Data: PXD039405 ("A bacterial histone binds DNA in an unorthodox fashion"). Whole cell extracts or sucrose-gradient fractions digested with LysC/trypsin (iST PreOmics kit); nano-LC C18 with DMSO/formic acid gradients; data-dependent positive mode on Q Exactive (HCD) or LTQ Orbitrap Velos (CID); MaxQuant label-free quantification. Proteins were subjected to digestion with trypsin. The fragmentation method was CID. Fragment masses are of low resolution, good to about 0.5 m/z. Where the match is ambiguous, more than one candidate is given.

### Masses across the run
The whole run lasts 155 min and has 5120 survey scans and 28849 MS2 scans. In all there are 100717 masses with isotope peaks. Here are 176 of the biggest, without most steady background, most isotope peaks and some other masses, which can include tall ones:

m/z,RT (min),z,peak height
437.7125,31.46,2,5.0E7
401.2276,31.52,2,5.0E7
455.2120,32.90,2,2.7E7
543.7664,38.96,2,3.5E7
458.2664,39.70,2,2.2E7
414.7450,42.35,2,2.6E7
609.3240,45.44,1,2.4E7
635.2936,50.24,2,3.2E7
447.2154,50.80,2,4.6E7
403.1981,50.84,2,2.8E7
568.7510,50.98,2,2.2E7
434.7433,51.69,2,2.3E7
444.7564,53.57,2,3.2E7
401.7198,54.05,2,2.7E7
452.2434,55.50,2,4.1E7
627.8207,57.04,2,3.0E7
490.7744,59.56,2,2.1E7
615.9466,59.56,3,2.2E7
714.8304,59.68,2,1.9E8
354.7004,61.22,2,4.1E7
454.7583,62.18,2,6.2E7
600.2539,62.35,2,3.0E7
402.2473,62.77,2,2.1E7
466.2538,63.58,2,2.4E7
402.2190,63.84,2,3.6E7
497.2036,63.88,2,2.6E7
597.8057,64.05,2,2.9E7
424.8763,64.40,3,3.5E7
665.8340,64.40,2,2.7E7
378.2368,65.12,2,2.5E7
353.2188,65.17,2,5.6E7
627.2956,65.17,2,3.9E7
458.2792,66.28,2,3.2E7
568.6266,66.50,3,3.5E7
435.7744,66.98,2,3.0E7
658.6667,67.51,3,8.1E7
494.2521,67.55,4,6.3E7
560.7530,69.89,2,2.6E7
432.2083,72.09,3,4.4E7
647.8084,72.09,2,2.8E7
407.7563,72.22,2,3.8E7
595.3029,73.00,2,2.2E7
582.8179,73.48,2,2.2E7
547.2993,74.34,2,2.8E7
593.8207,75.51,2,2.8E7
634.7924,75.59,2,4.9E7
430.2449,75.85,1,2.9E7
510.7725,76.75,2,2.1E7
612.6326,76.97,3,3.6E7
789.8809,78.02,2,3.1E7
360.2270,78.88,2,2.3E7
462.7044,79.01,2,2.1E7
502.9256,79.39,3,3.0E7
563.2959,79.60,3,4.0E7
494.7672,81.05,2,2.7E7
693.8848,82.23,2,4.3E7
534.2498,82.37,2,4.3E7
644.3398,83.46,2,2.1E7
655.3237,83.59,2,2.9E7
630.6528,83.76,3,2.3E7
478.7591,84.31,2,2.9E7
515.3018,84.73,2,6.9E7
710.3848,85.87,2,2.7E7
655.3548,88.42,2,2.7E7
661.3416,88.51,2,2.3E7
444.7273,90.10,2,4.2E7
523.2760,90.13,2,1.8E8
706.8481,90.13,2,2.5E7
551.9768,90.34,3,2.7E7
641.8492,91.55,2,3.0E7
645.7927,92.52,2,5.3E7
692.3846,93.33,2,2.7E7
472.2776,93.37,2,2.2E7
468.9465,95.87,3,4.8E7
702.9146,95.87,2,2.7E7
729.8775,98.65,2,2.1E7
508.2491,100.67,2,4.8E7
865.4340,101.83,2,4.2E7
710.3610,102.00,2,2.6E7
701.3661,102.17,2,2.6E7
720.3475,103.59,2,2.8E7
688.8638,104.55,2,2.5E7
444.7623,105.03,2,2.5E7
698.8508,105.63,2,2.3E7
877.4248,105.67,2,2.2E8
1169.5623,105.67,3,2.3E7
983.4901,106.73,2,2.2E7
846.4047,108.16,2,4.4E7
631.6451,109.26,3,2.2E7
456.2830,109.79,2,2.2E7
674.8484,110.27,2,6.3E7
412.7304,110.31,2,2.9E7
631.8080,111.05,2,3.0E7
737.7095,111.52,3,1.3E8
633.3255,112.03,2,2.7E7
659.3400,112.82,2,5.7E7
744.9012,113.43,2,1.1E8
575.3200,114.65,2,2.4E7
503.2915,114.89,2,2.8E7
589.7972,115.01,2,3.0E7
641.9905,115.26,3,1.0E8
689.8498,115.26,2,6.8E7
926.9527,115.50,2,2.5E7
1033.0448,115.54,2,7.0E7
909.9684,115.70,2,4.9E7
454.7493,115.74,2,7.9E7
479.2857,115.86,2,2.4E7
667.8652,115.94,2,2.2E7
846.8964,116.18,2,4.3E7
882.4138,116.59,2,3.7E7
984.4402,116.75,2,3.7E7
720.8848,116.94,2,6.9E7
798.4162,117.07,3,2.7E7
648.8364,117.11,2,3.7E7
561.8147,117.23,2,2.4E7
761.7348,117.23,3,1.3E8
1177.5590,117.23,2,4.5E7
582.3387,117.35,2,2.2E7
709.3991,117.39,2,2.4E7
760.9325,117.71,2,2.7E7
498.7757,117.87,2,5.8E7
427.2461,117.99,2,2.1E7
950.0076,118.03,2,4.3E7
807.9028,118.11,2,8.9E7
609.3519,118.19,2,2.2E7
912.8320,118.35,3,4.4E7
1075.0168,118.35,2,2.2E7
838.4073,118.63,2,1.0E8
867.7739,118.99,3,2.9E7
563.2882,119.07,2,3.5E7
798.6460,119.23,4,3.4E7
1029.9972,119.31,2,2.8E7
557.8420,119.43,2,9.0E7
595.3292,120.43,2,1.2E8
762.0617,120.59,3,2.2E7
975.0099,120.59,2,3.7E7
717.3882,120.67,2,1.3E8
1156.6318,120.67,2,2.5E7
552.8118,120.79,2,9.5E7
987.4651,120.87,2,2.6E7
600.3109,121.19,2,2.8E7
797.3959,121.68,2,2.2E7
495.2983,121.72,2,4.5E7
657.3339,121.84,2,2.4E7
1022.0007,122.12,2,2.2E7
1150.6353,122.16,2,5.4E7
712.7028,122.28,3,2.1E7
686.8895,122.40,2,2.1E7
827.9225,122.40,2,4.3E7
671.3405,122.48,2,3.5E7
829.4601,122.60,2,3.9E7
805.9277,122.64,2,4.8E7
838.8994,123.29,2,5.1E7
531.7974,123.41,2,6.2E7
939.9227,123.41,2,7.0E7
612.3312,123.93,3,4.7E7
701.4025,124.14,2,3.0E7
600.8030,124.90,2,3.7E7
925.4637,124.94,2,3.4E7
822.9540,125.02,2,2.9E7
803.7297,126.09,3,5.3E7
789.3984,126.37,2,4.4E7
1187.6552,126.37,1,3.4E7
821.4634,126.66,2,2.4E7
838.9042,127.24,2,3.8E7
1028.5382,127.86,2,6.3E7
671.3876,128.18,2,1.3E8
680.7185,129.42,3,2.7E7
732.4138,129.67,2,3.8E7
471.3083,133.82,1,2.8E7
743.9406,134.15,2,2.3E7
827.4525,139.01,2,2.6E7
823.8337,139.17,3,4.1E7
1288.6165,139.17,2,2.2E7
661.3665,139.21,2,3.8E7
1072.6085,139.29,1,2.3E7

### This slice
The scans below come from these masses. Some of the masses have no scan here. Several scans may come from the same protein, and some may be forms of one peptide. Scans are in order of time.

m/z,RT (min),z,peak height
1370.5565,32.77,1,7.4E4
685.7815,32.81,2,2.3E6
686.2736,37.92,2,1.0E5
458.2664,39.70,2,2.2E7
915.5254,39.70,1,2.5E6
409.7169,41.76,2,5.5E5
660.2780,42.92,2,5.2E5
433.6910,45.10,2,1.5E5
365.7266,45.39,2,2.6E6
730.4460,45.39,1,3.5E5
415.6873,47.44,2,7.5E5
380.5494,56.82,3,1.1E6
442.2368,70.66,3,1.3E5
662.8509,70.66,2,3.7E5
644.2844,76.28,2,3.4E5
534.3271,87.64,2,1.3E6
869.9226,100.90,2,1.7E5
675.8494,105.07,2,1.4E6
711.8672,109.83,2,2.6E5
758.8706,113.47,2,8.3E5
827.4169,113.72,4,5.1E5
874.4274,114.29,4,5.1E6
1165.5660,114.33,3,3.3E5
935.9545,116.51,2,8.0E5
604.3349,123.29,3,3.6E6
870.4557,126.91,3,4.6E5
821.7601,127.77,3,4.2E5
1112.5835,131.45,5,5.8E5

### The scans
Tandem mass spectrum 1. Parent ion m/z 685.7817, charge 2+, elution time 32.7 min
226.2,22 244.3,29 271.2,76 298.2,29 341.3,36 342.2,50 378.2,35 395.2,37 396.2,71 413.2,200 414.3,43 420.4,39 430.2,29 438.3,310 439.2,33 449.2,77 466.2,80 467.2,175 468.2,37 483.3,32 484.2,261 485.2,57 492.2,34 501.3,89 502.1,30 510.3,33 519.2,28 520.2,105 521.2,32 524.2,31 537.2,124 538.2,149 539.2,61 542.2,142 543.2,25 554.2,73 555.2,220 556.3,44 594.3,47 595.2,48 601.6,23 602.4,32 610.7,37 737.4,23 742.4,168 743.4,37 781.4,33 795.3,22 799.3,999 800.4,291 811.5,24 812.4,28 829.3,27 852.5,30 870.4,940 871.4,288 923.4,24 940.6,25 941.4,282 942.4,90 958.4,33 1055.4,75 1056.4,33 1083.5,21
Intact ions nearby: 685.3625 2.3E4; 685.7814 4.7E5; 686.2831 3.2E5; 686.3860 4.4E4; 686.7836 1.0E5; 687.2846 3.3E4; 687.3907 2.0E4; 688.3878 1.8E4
Assignments: 271.2 = y_2 +HD | 342.2 = y_3 +A | 542.2 = y_5 +EA | 742.4 = y_7 +AE | 799.3 = y_8 +G | 870.4 = y_9 +A | 941.4 = y_10 +A | 1055.4 = y_11 +N | 430.2 = b_5 | 501.3 = b_6 +A | 829.3 = b_10 | 958.4 = b_11 +E | 395.2 = y_4-H2O | 524.2 = y_5-H2O | 852.5 = y_9-H2O | 923.4 = y_10-H2O | 298.2 = b_4-H2O | 483.3 = b_6-H2O | 484.2 = b_6-NH3 | 554.2 = b_7-H2O | 555.2 = b_7-NH3 | 812.4 = b_10-NH3 | 1083.5 = b_13-NH3 | 413.2 = y_4 or b_5-NH3 | 485.2 = b_6-NH3 13C | 502.1 = b_6 13C | 543.2 = y_5 13C | 556.3 = b_7-NH3 13C | 743.4 = y_7 13C | 800.4 = y_8 13C | 871.4 = y_9 13C | 942.4 = y_10 13C | 1056.4 = y_11 13C
Top hit: GGSNNAAGAEEAAHD
Estimated probability: 0.99
Lower-ranked matches: nothing close

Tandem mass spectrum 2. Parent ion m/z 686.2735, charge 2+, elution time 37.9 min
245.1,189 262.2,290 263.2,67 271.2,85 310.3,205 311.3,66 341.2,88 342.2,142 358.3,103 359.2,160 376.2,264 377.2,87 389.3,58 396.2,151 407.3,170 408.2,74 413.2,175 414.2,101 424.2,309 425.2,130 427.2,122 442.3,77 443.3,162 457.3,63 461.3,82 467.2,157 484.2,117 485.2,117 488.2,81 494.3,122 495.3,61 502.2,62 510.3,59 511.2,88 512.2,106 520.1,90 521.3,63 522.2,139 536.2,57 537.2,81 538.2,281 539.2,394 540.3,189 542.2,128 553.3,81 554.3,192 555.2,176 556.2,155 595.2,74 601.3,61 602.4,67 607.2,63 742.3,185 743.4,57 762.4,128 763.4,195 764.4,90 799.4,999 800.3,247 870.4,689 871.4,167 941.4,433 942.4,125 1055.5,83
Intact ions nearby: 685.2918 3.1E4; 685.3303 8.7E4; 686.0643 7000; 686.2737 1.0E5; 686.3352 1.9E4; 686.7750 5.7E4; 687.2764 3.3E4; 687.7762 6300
Against scan 1, the neutral mass is about 0.98 Da heavier. The peaks in common include that scan's y_2, y_3, y_5, y_7, y_8, y_9, y_10 and y_11.
Assignments: 271.2 = y_2 +HD | 342.2 = y_3 +A | 413.2 = y_4 +A | 542.2 = y_5 +E | 742.3 = y_7 +AE | 799.4 = y_8 +G | 870.4 = y_9 +A | 941.4 = y_10 +A | 1055.5 = y_11 +N | 502.2 = b_6 | 484.2 = b_6-H2O | 743.4 = y_7 13C | 800.3 = y_8 13C | 871.4 = y_9 13C
Top hit: GGSN[Deamidated]NAAGAEEAAHD
Estimated probability: 0.80
Lower-ranked matches: GGSNN[Deamidated]AAGAEEAAHD (prob. 0.10)
Localization is not certain.

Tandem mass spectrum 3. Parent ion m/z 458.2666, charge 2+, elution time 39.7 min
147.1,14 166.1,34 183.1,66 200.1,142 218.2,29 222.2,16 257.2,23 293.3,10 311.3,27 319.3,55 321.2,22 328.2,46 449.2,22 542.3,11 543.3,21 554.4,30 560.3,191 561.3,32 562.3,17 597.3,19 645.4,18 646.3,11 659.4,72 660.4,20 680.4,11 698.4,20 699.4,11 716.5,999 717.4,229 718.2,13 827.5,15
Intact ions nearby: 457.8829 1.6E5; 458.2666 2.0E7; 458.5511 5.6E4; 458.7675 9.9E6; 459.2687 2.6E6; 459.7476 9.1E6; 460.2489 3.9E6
Assignments: 147.1 = y_1 +K | 218.2 = y_2 +A | 319.3 = y_3 +T | 560.3 = y_5 +QL | 659.4 = y_6 +V | 716.5 = y_7 +G | 200.1 = b_2 +AQ | 257.2 = b_3 +G | 543.3 = y_5-NH3 | 321.2 = y_6-H2O^2 | 183.1 = b_2-NH3 | 680.4 = b_7-H2O | 328.2 = a_4 | 449.2 = prec-H2O^2 | 561.3 = y_5 13C | 660.4 = y_6 13C | 717.4 = y_7 13C
Top hit: AQGVQLTAK
Estimated probability: 0.99
Lower-ranked matches: nothing close

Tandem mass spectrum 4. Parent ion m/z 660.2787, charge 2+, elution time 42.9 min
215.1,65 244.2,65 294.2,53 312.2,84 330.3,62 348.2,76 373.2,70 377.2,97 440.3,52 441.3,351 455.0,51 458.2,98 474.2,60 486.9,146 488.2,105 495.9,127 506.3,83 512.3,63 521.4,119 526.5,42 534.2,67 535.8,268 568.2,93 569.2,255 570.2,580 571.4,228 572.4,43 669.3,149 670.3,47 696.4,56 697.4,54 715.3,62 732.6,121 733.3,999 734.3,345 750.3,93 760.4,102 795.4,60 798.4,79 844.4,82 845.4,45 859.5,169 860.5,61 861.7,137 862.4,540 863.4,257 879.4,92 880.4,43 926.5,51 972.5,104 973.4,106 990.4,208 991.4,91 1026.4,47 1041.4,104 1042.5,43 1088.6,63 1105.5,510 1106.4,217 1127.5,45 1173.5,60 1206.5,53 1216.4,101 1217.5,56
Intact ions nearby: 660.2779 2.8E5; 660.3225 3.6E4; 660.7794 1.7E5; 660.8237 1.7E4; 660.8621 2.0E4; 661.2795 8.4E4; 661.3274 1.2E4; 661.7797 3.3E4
Assignments: 294.2 = y_2 +M[Oxidation]K | 441.3 = y_3 +M[Oxidation] | 570.2 = y_4 +E | 733.3 = y_5 +Y | 862.4 = y_6 +E | 990.4 = y_7 +Q | 495.9 = y_7^2 | 1105.5 = y_8 +D | 1206.5 = y_9 +T | 215.1 = b_2 +LT | 330.3 = b_3 +D | 458.2 = b_4 +Q | 750.3 = b_6 +EY | 879.4 = b_7 +E | 1026.4 = b_8 +M[Oxidation] | 1173.5 = b_9 +M[Oxidation] | 715.3 = y_5-H2O | 844.4 = y_6-H2O | 972.5 = y_7-H2O | 973.4 = y_7-NH3 | 486.9 = y_7-H2O^2 | 312.2 = b_3-H2O | 440.3 = b_4-H2O | 734.3 = y_5 13C | 863.4 = y_6 13C | 880.4 = b_7 13C | 991.4 = y_7 13C | 1106.4 = y_8 13C
Top hit: LTDQEYEM[Oxidation]M[Oxidation]K
Estimated probability: 0.99
Lower-ranked matches: nothing close

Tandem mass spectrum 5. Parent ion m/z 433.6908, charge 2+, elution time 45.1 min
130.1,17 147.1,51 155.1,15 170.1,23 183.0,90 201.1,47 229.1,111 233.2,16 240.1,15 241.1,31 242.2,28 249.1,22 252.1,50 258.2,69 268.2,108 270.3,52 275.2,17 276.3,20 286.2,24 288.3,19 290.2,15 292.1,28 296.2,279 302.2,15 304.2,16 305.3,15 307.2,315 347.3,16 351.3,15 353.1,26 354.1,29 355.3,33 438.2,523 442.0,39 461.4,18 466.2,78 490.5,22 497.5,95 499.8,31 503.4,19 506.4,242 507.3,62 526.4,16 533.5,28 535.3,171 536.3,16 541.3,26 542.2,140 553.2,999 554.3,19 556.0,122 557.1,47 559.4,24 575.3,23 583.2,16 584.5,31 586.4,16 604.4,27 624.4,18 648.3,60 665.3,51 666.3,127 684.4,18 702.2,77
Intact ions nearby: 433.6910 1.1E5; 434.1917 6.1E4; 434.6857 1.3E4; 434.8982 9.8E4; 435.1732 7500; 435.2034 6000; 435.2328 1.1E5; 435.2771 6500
Assignments: 147.1 = y_1 +K | 307.2 = y_2 +C[Carbamidomethyl] | 438.2 = y_3 +M | 553.2 = y_4 +D | 666.3 = y_5 +L | 201.1 = b_2 +EA | 535.3 = y_4-H2O | 268.2 = y_4-H2O^2 | 648.3 = y_5-H2O | 183.0 = b_2-H2O | 296.2 = b_3-H2O | 542.2 = b_5-H2O | 702.2 = b_6-H2O | 286.2 = a_3 | 536.3 = y_4-H2O 13C | 554.3 = y_4 13C
Top hit: EALDMC[Carbamidomethyl]K
Estimated probability: 0.99
Lower-ranked matches: nothing close

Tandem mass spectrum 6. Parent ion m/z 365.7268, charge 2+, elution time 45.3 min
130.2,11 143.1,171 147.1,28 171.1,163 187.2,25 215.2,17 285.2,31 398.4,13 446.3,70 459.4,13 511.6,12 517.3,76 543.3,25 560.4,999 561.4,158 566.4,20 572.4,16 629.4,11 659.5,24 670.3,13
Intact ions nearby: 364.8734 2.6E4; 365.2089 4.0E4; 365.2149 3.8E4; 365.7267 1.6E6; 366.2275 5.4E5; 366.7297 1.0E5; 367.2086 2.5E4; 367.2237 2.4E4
Assignments: 147.1 = y_1 +K | 446.3 = y_4 +LSV | 560.4 = y_5 +N | 659.5 = y_6 +V | 171.1 = b_2 +AV | 285.2 = b_3 +N | 543.3 = y_5-NH3 | 566.4 = b_6-H2O | 143.1 = a_2 | 561.4 = y_5 13C
Top hit: AVNLSVK
Estimated probability: 0.99
Lower-ranked matches: nothing close

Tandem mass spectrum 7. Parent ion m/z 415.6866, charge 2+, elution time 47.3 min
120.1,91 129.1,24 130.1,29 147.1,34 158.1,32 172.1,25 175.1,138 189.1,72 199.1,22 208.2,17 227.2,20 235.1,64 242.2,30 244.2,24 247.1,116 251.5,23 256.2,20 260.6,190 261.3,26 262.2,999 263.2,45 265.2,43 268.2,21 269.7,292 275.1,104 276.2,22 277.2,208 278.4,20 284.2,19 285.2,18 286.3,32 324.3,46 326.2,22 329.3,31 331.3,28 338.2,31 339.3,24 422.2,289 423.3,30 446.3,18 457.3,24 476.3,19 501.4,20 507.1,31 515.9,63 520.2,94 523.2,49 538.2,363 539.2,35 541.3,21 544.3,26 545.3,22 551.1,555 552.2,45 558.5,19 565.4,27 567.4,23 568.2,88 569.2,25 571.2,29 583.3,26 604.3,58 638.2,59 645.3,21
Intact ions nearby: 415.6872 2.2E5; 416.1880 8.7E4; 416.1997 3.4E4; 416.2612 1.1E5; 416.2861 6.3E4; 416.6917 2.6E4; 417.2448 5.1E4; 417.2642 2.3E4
Assignments: none made
Top hit: none found

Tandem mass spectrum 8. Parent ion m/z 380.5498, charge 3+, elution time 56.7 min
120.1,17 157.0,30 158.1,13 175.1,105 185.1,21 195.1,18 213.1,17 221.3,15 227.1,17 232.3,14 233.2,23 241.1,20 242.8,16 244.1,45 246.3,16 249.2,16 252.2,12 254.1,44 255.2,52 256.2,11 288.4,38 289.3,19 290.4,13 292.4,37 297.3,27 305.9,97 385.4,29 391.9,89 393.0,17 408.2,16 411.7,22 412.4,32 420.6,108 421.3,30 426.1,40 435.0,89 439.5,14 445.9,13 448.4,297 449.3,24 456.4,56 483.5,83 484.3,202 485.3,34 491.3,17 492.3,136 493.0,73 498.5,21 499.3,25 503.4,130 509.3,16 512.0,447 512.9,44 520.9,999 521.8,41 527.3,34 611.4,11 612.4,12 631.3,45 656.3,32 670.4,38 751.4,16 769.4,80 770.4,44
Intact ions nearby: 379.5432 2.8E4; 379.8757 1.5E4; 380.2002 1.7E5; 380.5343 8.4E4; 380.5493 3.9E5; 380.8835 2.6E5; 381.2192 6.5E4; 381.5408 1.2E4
Assignments: 175.1 = y_1 +R | 484.3 = y_4 +LVP | 631.3 = y_5 +F | 492.3 = y_8^2 +NHT | 520.9 = y_9^2 +G | 656.3 = b_6 | 769.4 = b_7 +L | 385.4 = b_7^2 | 435.0 = b_8^2 +V | 512.0 = y_9-H2O^2 | 483.5 = b_9^2 or y_8-H2O^2 | 485.3 = y_4 13C | 770.4 = b_7 13C
Top hit: VGNHTFLVPR
Estimated probability: 0.99
Lower-ranked matches: nothing close

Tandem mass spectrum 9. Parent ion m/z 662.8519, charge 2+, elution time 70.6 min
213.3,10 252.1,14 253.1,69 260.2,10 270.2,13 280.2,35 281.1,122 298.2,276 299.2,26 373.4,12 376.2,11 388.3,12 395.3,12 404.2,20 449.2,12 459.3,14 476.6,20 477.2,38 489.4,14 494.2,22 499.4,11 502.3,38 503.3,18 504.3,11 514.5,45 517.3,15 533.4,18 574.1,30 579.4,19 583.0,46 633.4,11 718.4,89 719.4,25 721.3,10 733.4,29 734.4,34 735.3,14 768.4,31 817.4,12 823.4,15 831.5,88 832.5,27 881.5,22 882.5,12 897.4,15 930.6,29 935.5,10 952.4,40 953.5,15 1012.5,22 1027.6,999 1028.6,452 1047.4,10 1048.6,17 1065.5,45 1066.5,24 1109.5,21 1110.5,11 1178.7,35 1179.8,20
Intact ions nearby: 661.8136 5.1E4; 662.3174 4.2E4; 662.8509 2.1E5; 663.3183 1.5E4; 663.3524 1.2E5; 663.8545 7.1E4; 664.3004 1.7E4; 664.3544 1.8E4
Assignments: 260.2 = y_2 +IK | 502.3 = y_4 +EI | 718.4 = y_6 +SE | 831.5 = y_7 +L | 930.6 = y_8 +V | 1027.6 = y_9 +P | 514.5 = y_9^2 | 583.0 = y_10^2 +H | 298.2 = b_2 +C[Carbamidomethyl]H | 494.2 = b_4 +PV | 823.4 = b_7 +LSE | 952.4 = b_8 +E | 1065.5 = b_9 +I | 1178.7 = b_10 +I | 280.2 = b_2-H2O | 281.1 = b_2-NH3 | 719.4 = y_6 13C | 832.5 = y_7 13C | 953.5 = b_8 13C | 1028.6 = y_9 13C | 1066.5 = b_9 13C | 1179.8 = b_10 13C
Top hit: C[Carbamidomethyl]HPVLSEEIIK
Estimated probability: 0.99
Lower-ranked matches: nothing close

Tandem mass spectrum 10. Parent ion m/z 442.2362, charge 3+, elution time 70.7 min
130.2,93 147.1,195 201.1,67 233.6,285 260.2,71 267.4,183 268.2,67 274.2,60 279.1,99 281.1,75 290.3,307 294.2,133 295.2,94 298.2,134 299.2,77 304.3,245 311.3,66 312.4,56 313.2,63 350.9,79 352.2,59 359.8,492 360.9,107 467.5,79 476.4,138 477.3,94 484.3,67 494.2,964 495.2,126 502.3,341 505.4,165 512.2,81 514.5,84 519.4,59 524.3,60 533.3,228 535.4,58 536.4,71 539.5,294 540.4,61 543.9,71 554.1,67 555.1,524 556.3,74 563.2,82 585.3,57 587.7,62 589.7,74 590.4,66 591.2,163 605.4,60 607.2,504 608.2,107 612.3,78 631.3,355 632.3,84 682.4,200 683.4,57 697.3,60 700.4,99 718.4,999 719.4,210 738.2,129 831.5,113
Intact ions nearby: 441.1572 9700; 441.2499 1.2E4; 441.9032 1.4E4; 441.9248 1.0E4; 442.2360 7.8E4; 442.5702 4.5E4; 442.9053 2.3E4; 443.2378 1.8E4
The same neutral mass as scan 9, in a different charge state and at about the same time. Shared peaks include scan 9's b_2, b_4, y_2, y_4, y_6, y_7 and y_9^2.
Assignments: 147.1 = y_1 +K | 260.2 = y_2 +I | 502.3 = y_4 +EI | 631.3 = y_5 +E | 718.4 = y_6 +S | 359.8 = y_6^2 | 831.5 = y_7 +L | 514.5 = y_9^2 +PV | 298.2 = b_2 +C[Carbamidomethyl]H | 494.2 = b_4 +PV | 607.2 = b_5 +L | 304.3 = b_5^2 | 533.3 = b_9^2 | 589.7 = b_10^2 +I | 484.3 = y_4-H2O | 700.4 = y_6-H2O | 505.4 = y_9-H2O^2 | 524.3 = b_9-H2O^2 | 495.2 = b_4 13C | 608.2 = b_5 13C | 632.3 = y_5 13C | 719.4 = y_6 13C
Top hit: C[Carbamidomethyl]HPVLSEEIIK
Estimated probability: 0.99
Lower-ranked matches: nothing close

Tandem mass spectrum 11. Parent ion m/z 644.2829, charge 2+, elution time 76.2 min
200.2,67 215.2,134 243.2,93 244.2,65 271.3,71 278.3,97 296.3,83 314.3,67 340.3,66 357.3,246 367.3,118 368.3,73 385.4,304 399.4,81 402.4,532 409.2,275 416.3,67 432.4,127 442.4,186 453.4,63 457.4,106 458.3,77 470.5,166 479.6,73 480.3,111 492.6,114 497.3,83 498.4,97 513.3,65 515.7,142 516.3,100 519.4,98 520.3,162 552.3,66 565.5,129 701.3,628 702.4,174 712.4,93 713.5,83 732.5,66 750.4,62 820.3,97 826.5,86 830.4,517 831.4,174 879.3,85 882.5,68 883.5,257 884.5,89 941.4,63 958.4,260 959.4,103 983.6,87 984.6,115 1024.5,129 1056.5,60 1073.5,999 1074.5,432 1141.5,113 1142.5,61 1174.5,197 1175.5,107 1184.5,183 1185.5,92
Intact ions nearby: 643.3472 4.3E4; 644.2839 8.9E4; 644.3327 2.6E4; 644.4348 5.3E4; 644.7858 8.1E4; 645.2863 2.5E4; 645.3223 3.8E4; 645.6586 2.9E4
Relative to scan 4, this peptide measures about 31.99 Da lighter. Recurring here: scan 4's b_2, b_6 and b_7. Shifted by that mass: that scan's b_9 to 1141.5, y_3 to 409.2, y_5 to 701.3, y_6 to 830.4, y_7 to 958.4.
Assignments: 278.3 = y_2 +MK | 409.2 = y_3 +M | 701.3 = y_5 +YE | 830.4 = y_6 +E | 958.4 = y_7 +Q | 1073.5 = y_8 +D | 1174.5 = y_9 +T | 215.2 = b_2 +LT | 750.4 = b_6 | 879.3 = b_7 +E | 1141.5 = b_9 +MM | 520.3 = y_4-H2O | 941.4 = y_7-NH3 | 1056.5 = y_8-NH3 | 702.4 = y_5 13C | 831.4 = y_6 13C | 959.4 = y_7 13C | 1074.5 = y_8 13C | 1142.5 = b_9 13C | 1175.5 = y_9 13C
Top hit: LTDQEYEMMK
Estimated probability: 0.99
Lower-ranked matches: nothing close

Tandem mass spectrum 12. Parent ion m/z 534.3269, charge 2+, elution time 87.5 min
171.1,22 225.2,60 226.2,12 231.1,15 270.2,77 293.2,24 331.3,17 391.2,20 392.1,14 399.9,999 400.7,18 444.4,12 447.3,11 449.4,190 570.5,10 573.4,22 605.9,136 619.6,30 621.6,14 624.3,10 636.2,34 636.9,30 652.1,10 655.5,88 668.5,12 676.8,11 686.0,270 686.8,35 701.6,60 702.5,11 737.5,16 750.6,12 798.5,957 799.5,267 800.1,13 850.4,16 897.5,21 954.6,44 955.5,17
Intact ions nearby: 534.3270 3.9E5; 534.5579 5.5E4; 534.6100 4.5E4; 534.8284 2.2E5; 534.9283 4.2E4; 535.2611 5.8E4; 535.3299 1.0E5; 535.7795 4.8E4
Assignments: 331.3 = y_3 +IAK | 444.4 = y_4 +I | 573.4 = y_5 +E | 701.6 = y_6 +Q | 798.5 = y_7 +P | 399.9 = y_7^2 | 897.5 = y_8 +V | 449.4 = y_8^2 | 954.6 = y_9 +G | 171.1 = b_2 +IG | 270.2 = b_3 +V | 737.5 = b_7 | 702.5 = y_6 13C | 799.5 = y_7 13C | 955.5 = y_9 13C
Top hit: IGVPQEIIAK
Estimated probability: 0.99
Lower-ranked matches: nothing close

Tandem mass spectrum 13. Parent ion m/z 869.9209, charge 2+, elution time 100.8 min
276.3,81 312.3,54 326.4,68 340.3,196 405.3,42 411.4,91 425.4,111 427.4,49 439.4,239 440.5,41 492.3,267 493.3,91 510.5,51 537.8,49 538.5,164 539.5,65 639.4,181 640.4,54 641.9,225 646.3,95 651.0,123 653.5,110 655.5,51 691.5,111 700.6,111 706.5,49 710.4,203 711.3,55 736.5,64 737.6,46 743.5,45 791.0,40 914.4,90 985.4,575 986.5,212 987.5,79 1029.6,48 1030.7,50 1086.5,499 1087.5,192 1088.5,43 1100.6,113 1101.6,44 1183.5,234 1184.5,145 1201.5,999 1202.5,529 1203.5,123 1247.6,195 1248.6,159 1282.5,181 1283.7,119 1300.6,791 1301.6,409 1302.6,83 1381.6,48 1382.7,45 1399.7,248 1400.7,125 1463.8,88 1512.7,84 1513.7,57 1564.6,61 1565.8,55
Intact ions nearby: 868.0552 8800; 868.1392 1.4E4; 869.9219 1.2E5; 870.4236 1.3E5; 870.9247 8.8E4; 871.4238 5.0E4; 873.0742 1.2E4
Assignments: 276.3 = y_2 +TR | 405.3 = y_3 +E | 492.3 = y_4 +S | 639.4 = y_5 +M[Oxidation] | 710.4 = y_6 +A | 985.4 = y_8 +C[Carbamidomethyl]D | 1086.5 = y_9 +T | 1201.5 = y_10 +D | 1300.6 = y_11 +V | 651.0 = y_11^2 | 1399.7 = y_12 +V | 700.6 = y_12^2 | 1512.7 = y_13 +L | 340.3 = b_3 +IIL | 439.4 = b_4 +V | 538.5 = b_5 +V | 653.5 = b_6 +D | 914.4 = b_8 +TC[Carbamidomethyl] | 1029.6 = b_9 +D | 1100.6 = b_10 +A | 1247.6 = b_11 +M[Oxidation] | 1463.8 = b_13 +SE | 1183.5 = y_10-H2O | 1282.5 = y_11-H2O | 641.9 = y_11-H2O^2 | 1381.6 = y_12-H2O | 691.5 = y_12-H2O^2 | 736.5 = b_7-H2O | 312.3 = a_3 | 411.4 = a_4 | 510.5 = a_5 | 440.5 = b_4 13C | 539.5 = b_5 13C | 640.4 = y_5 13C | 711.3 = y_6 13C | 986.5 = y_8 13C | 1087.5 = y_9 13C | 1101.6 = b_10 13C | 1202.5 = y_10 13C | 1248.6 = b_11 13C | 1283.7 = y_11-H2O 13C | 1301.6 = y_11 13C | 1400.7 = y_12 13C | 1513.7 = y_13 13C
Top hit: IILVVDTC[Carbamidomethyl]DAM[Oxidation]SETR
Estimated probability: 0.99
Lower-ranked matches: nothing close

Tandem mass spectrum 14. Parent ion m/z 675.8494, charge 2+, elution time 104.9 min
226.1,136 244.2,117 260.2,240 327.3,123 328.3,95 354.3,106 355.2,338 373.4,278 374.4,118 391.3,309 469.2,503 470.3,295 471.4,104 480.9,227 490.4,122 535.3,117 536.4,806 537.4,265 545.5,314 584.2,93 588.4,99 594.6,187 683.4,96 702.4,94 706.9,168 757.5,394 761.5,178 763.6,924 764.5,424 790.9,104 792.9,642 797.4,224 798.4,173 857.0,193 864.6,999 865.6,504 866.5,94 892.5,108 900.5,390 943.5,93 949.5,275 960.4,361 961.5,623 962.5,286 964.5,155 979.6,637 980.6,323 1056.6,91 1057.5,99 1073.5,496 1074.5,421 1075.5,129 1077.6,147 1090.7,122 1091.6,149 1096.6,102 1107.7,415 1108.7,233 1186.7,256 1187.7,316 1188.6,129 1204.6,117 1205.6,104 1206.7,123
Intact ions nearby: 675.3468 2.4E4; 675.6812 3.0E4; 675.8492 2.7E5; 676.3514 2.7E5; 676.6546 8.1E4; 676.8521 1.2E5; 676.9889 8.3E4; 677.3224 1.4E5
Assignments: 260.2 = y_2 +IK | 373.4 = y_3 +L | 536.4 = y_4 +Y | 763.6 = y_6 +LN | 864.6 = y_7 +T | 979.6 = y_8 +D | 490.4 = y_8^2 | 1107.7 = y_9 +Q | 244.2 = b_2 +QD | 588.4 = b_5 +QDT | 1091.6 = b_9 | 1204.6 = b_10 +I | 1090.7 = y_9-NH3 | 226.1 = b_2-H2O | 354.3 = b_3-H2O | 469.2 = b_4-H2O | 683.4 = b_6-H2O | 797.4 = b_7-H2O | 960.4 = b_8-H2O | 961.5 = b_8-NH3 | 1073.5 = b_9-H2O | 1186.7 = b_10-H2O | 1187.7 = b_10-NH3 | 355.2 = y_3-H2O or b_3-NH3 | 537.4 = y_4 13C | 764.5 = y_6 13C | 865.6 = y_7 13C | 980.6 = y_8 13C | 1074.5 = b_9-H2O 13C | 1108.7 = y_9 13C | 1188.6 = b_10-NH3 13C
Top hit: QDQDTLNYLIK
Estimated probability: 0.99
Lower-ranked matches: nothing close

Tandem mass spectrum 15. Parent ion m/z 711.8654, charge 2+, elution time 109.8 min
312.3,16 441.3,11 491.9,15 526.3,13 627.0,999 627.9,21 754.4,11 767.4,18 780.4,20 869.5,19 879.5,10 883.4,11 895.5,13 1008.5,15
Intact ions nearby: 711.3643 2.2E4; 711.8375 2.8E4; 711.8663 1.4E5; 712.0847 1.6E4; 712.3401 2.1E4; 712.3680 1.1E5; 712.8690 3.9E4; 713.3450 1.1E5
Assignments: 627.0 = y_10^2
Top hit: GLPM[Oxidation]EVVYEELK
Estimated probability: 0.90
Lower-ranked matches: nothing close

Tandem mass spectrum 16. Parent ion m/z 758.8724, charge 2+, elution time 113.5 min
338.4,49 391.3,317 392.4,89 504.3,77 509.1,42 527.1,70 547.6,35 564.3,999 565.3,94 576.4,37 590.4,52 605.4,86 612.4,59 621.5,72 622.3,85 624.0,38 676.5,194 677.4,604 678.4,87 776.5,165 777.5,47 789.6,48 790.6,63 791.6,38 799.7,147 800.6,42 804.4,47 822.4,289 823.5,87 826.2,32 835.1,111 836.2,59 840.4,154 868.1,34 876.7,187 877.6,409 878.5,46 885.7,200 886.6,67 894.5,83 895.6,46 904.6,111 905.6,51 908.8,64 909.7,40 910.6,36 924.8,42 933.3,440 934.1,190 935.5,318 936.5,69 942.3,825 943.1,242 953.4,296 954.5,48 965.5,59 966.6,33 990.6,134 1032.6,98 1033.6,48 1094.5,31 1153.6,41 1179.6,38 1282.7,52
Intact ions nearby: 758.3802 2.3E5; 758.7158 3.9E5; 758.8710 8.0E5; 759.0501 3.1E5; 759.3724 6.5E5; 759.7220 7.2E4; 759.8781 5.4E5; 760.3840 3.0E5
Assignments: none made
Top hit: no peptide assigned

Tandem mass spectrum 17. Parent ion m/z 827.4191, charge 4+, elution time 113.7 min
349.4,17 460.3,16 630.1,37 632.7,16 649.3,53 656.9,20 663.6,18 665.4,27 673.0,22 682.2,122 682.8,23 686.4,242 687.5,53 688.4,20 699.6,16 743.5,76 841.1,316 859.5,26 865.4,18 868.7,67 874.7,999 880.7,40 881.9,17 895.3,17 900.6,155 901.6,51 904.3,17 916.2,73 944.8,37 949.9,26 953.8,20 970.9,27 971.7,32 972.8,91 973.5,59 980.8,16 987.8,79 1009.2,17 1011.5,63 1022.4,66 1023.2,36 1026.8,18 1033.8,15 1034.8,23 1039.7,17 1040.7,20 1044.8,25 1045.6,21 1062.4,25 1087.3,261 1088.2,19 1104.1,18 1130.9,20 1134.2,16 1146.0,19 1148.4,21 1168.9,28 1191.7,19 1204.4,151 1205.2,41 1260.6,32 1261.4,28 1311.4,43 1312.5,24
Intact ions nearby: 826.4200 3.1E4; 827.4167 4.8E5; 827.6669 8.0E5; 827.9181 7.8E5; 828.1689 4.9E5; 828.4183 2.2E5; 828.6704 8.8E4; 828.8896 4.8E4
Assignments: 686.4 = y_6 | 900.6 = y_8 +IT | 971.7 = y_9 +A | 665.4 = b_12^2 | 880.7 = b_16^2 | 916.2 = b_17^2 +A | 944.8 = b_18^2 +G | 972.8 = b_19^2 +G | 1087.3 = b_21^2 +VE | 1168.9 = b_22^2 +Y | 1204.4 = b_23^2 +A | 1260.6 = b_24^2 +I | 841.1 = b_24^3 | 1311.4 = b_25^2 +T | 874.7 = b_25^3 | 682.2 = y_12^2 or b_20^3 | 687.5 = y_6 13C | 901.6 = y_8 13C
Top hit: SNVYGK[Carbamidomethyl]NHDTGVSPVFAGGVEYAITPEIATR
Estimated probability: 0.45
Lower-ranked matches: SNVYGKNH[Carbamidomethyl]DTGVSPVFAGGVEYAITPEIATR (prob. 0.20)
Localization is not certain.

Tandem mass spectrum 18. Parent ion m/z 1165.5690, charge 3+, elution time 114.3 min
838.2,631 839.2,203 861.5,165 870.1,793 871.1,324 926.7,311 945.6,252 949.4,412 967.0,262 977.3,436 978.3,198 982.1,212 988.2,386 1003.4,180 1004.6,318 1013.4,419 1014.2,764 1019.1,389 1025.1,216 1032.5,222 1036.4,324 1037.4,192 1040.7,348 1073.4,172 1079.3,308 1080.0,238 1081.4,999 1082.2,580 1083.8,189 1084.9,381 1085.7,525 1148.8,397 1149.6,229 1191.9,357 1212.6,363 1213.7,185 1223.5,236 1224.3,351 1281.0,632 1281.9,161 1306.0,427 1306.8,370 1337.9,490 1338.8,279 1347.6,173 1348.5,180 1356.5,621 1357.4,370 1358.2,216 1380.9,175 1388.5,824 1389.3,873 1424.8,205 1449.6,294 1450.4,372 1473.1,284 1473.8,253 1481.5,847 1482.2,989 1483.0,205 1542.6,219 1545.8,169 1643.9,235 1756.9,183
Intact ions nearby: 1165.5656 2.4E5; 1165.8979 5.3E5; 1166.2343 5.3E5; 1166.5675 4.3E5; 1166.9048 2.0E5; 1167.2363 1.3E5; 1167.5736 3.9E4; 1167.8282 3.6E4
Assignments: 1212.6 = y_11 | 1424.8 = y_13 +PD | 870.1 = y_16^2 +GTR | 926.7 = y_17^2 +I | 977.3 = y_18^2 +T | 1081.4 = y_20^2 +AH | 1223.5 = y_23^2 +IGD | 1281.0 = y_24^2 +N | 1337.9 = y_25^2 +N | 1388.5 = y_26^2 +T | 1481.5 = y_27^2 +W | 988.2 = y_27^3 | 1542.6 = b_13 | 1643.9 = b_14 +T | 1756.9 = b_15 +I | 1036.4 = b_18^2 +GTR | 1032.5 = b_8-NH3 | 1084.9 = b_19^2 or y_29^3 | 1213.7 = y_11 13C
Top hit: LEYQWTNNIGDAHTIGTRPDNGM[Oxidation]LSLGVSYR
Estimated probability: 0.90
Lower-ranked matches: nothing close

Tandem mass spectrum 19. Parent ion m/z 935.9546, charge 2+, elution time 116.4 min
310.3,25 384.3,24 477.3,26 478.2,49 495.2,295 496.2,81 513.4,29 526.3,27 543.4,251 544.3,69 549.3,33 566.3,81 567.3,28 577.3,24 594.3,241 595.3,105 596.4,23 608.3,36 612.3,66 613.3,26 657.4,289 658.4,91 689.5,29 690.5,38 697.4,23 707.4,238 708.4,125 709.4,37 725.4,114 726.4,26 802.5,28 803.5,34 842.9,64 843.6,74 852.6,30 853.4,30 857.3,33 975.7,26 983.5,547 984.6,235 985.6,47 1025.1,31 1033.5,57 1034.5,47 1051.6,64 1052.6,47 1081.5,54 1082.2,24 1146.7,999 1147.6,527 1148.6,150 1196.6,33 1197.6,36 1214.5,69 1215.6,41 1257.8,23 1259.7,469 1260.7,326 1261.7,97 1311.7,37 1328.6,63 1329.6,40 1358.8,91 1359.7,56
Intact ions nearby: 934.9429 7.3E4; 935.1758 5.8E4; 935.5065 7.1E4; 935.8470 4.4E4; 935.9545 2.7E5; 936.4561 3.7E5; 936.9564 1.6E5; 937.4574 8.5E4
Assignments: 543.4 = y_5 | 657.4 = y_6 +N | 983.5 = y_8 +YY | 1146.7 = y_9 +Y | 1259.7 = y_10 +I | 1358.8 = y_11 +V | 513.4 = b_5 | 612.3 = b_6 +V | 725.4 = b_7 +I | 1051.6 = b_9 +YY | 1214.5 = b_10 +Y | 1328.6 = b_11 +N | 526.3 = y_5-NH3 | 802.5 = y_7-H2O | 803.5 = y_7-NH3 | 495.2 = b_5-H2O | 594.3 = b_6-H2O | 707.4 = b_7-H2O | 1033.5 = b_9-H2O | 1196.6 = b_10-H2O | 1197.6 = b_10-NH3 | 697.4 = a_7 | 544.3 = y_5 13C | 613.3 = b_6 13C | 658.4 = y_6 13C | 726.4 = b_7 13C | 984.6 = y_8 13C | 1052.6 = b_9 13C | 1147.6 = y_9 13C | 1215.6 = b_10 13C | 1260.7 = y_10 13C | 1329.6 = b_11 13C | 1359.7 = y_11 13C
Top hit: EGPNDVIYYYNPSIAR
Estimated probability: 0.99
Lower-ranked matches: nothing close

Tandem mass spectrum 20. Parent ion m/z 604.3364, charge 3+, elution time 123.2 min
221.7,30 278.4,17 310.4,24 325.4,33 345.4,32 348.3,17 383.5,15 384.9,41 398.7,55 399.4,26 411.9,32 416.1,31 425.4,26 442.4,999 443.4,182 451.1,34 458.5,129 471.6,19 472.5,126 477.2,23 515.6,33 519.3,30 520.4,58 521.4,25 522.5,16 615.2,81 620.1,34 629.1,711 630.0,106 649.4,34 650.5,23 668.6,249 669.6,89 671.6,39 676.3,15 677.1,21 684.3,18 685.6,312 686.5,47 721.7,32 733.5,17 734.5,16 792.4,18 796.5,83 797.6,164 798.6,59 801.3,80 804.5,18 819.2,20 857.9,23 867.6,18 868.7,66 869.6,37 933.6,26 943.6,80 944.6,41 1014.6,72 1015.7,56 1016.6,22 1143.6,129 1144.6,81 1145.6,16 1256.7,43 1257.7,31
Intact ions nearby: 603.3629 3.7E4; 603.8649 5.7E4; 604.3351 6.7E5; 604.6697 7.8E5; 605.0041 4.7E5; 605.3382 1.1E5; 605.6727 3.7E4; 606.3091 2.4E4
Assignments: 345.4 = y_3 +GIR | 442.4 = y_4 +P | 221.7 = y_4^2 | 668.6 = y_6 +IL | 797.6 = y_7 +E | 868.7 = y_8 +A | 801.3 = y_14^2 | 520.4 = b_5 | 649.4 = b_6 +E | 325.4 = b_6^2 | 796.5 = b_7 +F | 943.6 = b_8 +F | 472.5 = b_8^2 | 1014.6 = b_9 +A | 1143.6 = b_10 +E | 1256.7 = b_11 +I | 629.1 = b_11^2 | 685.6 = b_12^2 +L | 819.2 = b_15^2 +PGI | 425.4 = y_4-NH3 | 443.4 = y_4 13C | 521.4 = b_5 13C | 669.6 = y_6 13C | 798.6 = y_7 13C | 869.6 = y_8 13C | 944.6 = b_8 13C | 1144.6 = b_10 13C | 1257.7 = b_11 13C
Top hit: PLATHEFFAEILPGIR
Estimated probability: 0.99
Lower-ranked matches: nothing close

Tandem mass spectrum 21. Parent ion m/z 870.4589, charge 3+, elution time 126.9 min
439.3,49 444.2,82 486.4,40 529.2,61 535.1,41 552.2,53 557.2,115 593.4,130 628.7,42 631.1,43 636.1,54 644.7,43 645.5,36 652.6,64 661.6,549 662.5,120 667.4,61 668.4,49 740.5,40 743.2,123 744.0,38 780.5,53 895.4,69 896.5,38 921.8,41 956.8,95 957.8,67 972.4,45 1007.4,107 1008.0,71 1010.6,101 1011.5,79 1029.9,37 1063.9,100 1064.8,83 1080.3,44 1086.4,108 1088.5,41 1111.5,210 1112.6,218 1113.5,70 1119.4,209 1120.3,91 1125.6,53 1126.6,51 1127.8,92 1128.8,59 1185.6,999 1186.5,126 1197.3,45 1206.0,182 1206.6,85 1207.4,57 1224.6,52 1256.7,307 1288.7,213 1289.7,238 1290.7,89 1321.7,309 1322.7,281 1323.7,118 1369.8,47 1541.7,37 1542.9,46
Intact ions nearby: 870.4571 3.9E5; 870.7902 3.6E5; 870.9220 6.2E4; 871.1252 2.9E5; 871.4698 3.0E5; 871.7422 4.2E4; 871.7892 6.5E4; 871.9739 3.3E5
Assignments: 439.3 = y_3 +YTR | 552.2 = y_4 +I | 667.4 = y_5 +D | 780.5 = y_6 +L | 895.4 = y_7 +D | 1010.6 = y_8 +D | 1111.5 = y_9 +T | 1224.6 = y_10 +I | 1321.7 = y_11 +P | 661.6 = y_11^2 | 743.2 = y_12^2 +Y | 1541.7 = y_13 +G | 956.8 = y_16^2 +AK[Carboxymethyl]L | 1007.4 = y_17^2 +T | 1063.9 = y_18^2 +L | 1127.8 = y_19^2 +Q | 1206.0 = y_21^2 +GV | 1125.6 = b_11 | 1288.7 = b_12 +Y | 1029.9 = b_19^2 | 1086.4 = b_20^2 +I | 1206.6 = y_10-H2O | 896.5 = y_7 13C | 1011.5 = y_8 13C | 1322.7 = y_11 13C
Top hit: AQGVQLTAK[Carboxymethyl]LGYPITDDLDIYTR
Estimated probability: 0.70
Lower-ranked matches: nothing close

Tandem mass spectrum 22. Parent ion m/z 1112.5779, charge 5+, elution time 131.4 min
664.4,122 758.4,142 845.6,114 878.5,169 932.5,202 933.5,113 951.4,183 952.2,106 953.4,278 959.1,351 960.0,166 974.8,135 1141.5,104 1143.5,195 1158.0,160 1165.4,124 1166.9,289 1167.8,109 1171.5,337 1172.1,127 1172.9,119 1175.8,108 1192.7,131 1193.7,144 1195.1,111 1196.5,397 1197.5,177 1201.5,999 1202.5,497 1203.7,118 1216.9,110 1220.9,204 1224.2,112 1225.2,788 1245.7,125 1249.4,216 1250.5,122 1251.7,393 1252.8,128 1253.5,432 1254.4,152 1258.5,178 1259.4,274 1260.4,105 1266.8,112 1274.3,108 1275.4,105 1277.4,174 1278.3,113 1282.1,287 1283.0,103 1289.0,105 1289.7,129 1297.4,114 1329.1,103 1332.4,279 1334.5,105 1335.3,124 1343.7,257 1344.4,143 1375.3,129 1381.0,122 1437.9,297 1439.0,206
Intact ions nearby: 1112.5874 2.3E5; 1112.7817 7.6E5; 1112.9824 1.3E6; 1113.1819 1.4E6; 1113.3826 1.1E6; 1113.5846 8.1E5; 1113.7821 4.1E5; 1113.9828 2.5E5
Assignments: none made
Top hit: no peptide assigned

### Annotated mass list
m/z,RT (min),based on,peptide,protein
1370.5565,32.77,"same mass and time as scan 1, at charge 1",GGSNNAAGAEEAAHD,jag
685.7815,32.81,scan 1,GGSNNAAGAEEAAHD,jag
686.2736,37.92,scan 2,GGSN[Deamidated]NAAGAEEAAHD (site uncertain),jag
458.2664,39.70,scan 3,AQGVQLTAK,ompA
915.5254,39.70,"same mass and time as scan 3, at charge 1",AQGVQLTAK,ompA
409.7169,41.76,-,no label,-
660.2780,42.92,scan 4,LTDQEYEM[Oxidation]M[Oxidation]K,Putative integral membrane protein containing HD domain (Q6MKH2)
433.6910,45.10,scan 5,EALDMC[Carbamidomethyl]K,cwlJ
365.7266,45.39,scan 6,AVNLSVK,cwlJ
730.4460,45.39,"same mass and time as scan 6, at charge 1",AVNLSVK,cwlJ
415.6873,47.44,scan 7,no label,-
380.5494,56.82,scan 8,VGNHTFLVPR,cwlJ
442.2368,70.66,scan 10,C[Carbamidomethyl]HPVLSEEIIK,Putative integral membrane protein containing HD domain (Q6MKH2)
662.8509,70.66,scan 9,C[Carbamidomethyl]HPVLSEEIIK,Putative integral membrane protein containing HD domain (Q6MKH2)
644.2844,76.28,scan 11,LTDQEYEMMK,Putative integral membrane protein containing HD domain (Q6MKH2)
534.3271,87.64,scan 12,IGVPQEIIAK,Putative integral membrane protein containing HD domain (Q6MKH2)
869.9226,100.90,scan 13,IILVVDTC[Carbamidomethyl]DAM[Oxidation]SETR,Putative integral membrane protein containing HD domain (Q6MKH2)
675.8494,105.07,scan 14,QDQDTLNYLIK,Putative integral membrane protein containing HD domain (Q6MKH2)
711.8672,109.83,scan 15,GLPM[Oxidation]EVVYEELK,Putative integral membrane protein containing HD domain (Q6MKH2)
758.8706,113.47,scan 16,no label,-
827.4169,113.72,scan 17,SNVYGK[Carbamidomethyl]NHDTGVSPVFAGGVEYAITPEIATR (only a guess),"ompA, if the peptide is right"
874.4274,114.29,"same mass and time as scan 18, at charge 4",LEYQWTNNIGDAHTIGTRPDNGM[Oxidation]LSLGVSYR,ompA
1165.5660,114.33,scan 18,LEYQWTNNIGDAHTIGTRPDNGM[Oxidation]LSLGVSYR,ompA
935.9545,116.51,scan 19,EGPNDVIYYYNPSIAR,cwlJ
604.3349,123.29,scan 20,PLATHEFFAEILPGIR,Putative integral membrane protein containing HD domain (Q6MKH2)
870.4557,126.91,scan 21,AQGVQLTAK[Carboxymethyl]LGYPITDDLDIYTR (uncertain),"ompA, if the peptide is right"
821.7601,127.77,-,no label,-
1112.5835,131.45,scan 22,no label,-

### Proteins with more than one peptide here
- Scans 3 and 18: 2 peptides of Outer membrane protein A (ompA, P0A911, Escherichia coli). These scans cover residues 95-103 and 160-190 of its 346 residues. Scans 17 and 21 may belong here too.
- Scans 4, 9, 10, 11, 12, 13, 14, 15 and 20: 7 peptides of Putative integral membrane protein containing HD domain (Bd2421, Q6MKH2). These scans cover residues 70-79, 83-119, 145-159, 164-175 and 202-212 of its 215 residues.
- Scans 5, 6, 8 and 19: 4 peptides of Probable cell wall hydrolase (cwlJ, Q6MP72). These scans cover residues 139-145, 147-169 and 182-191 of its 221 residues.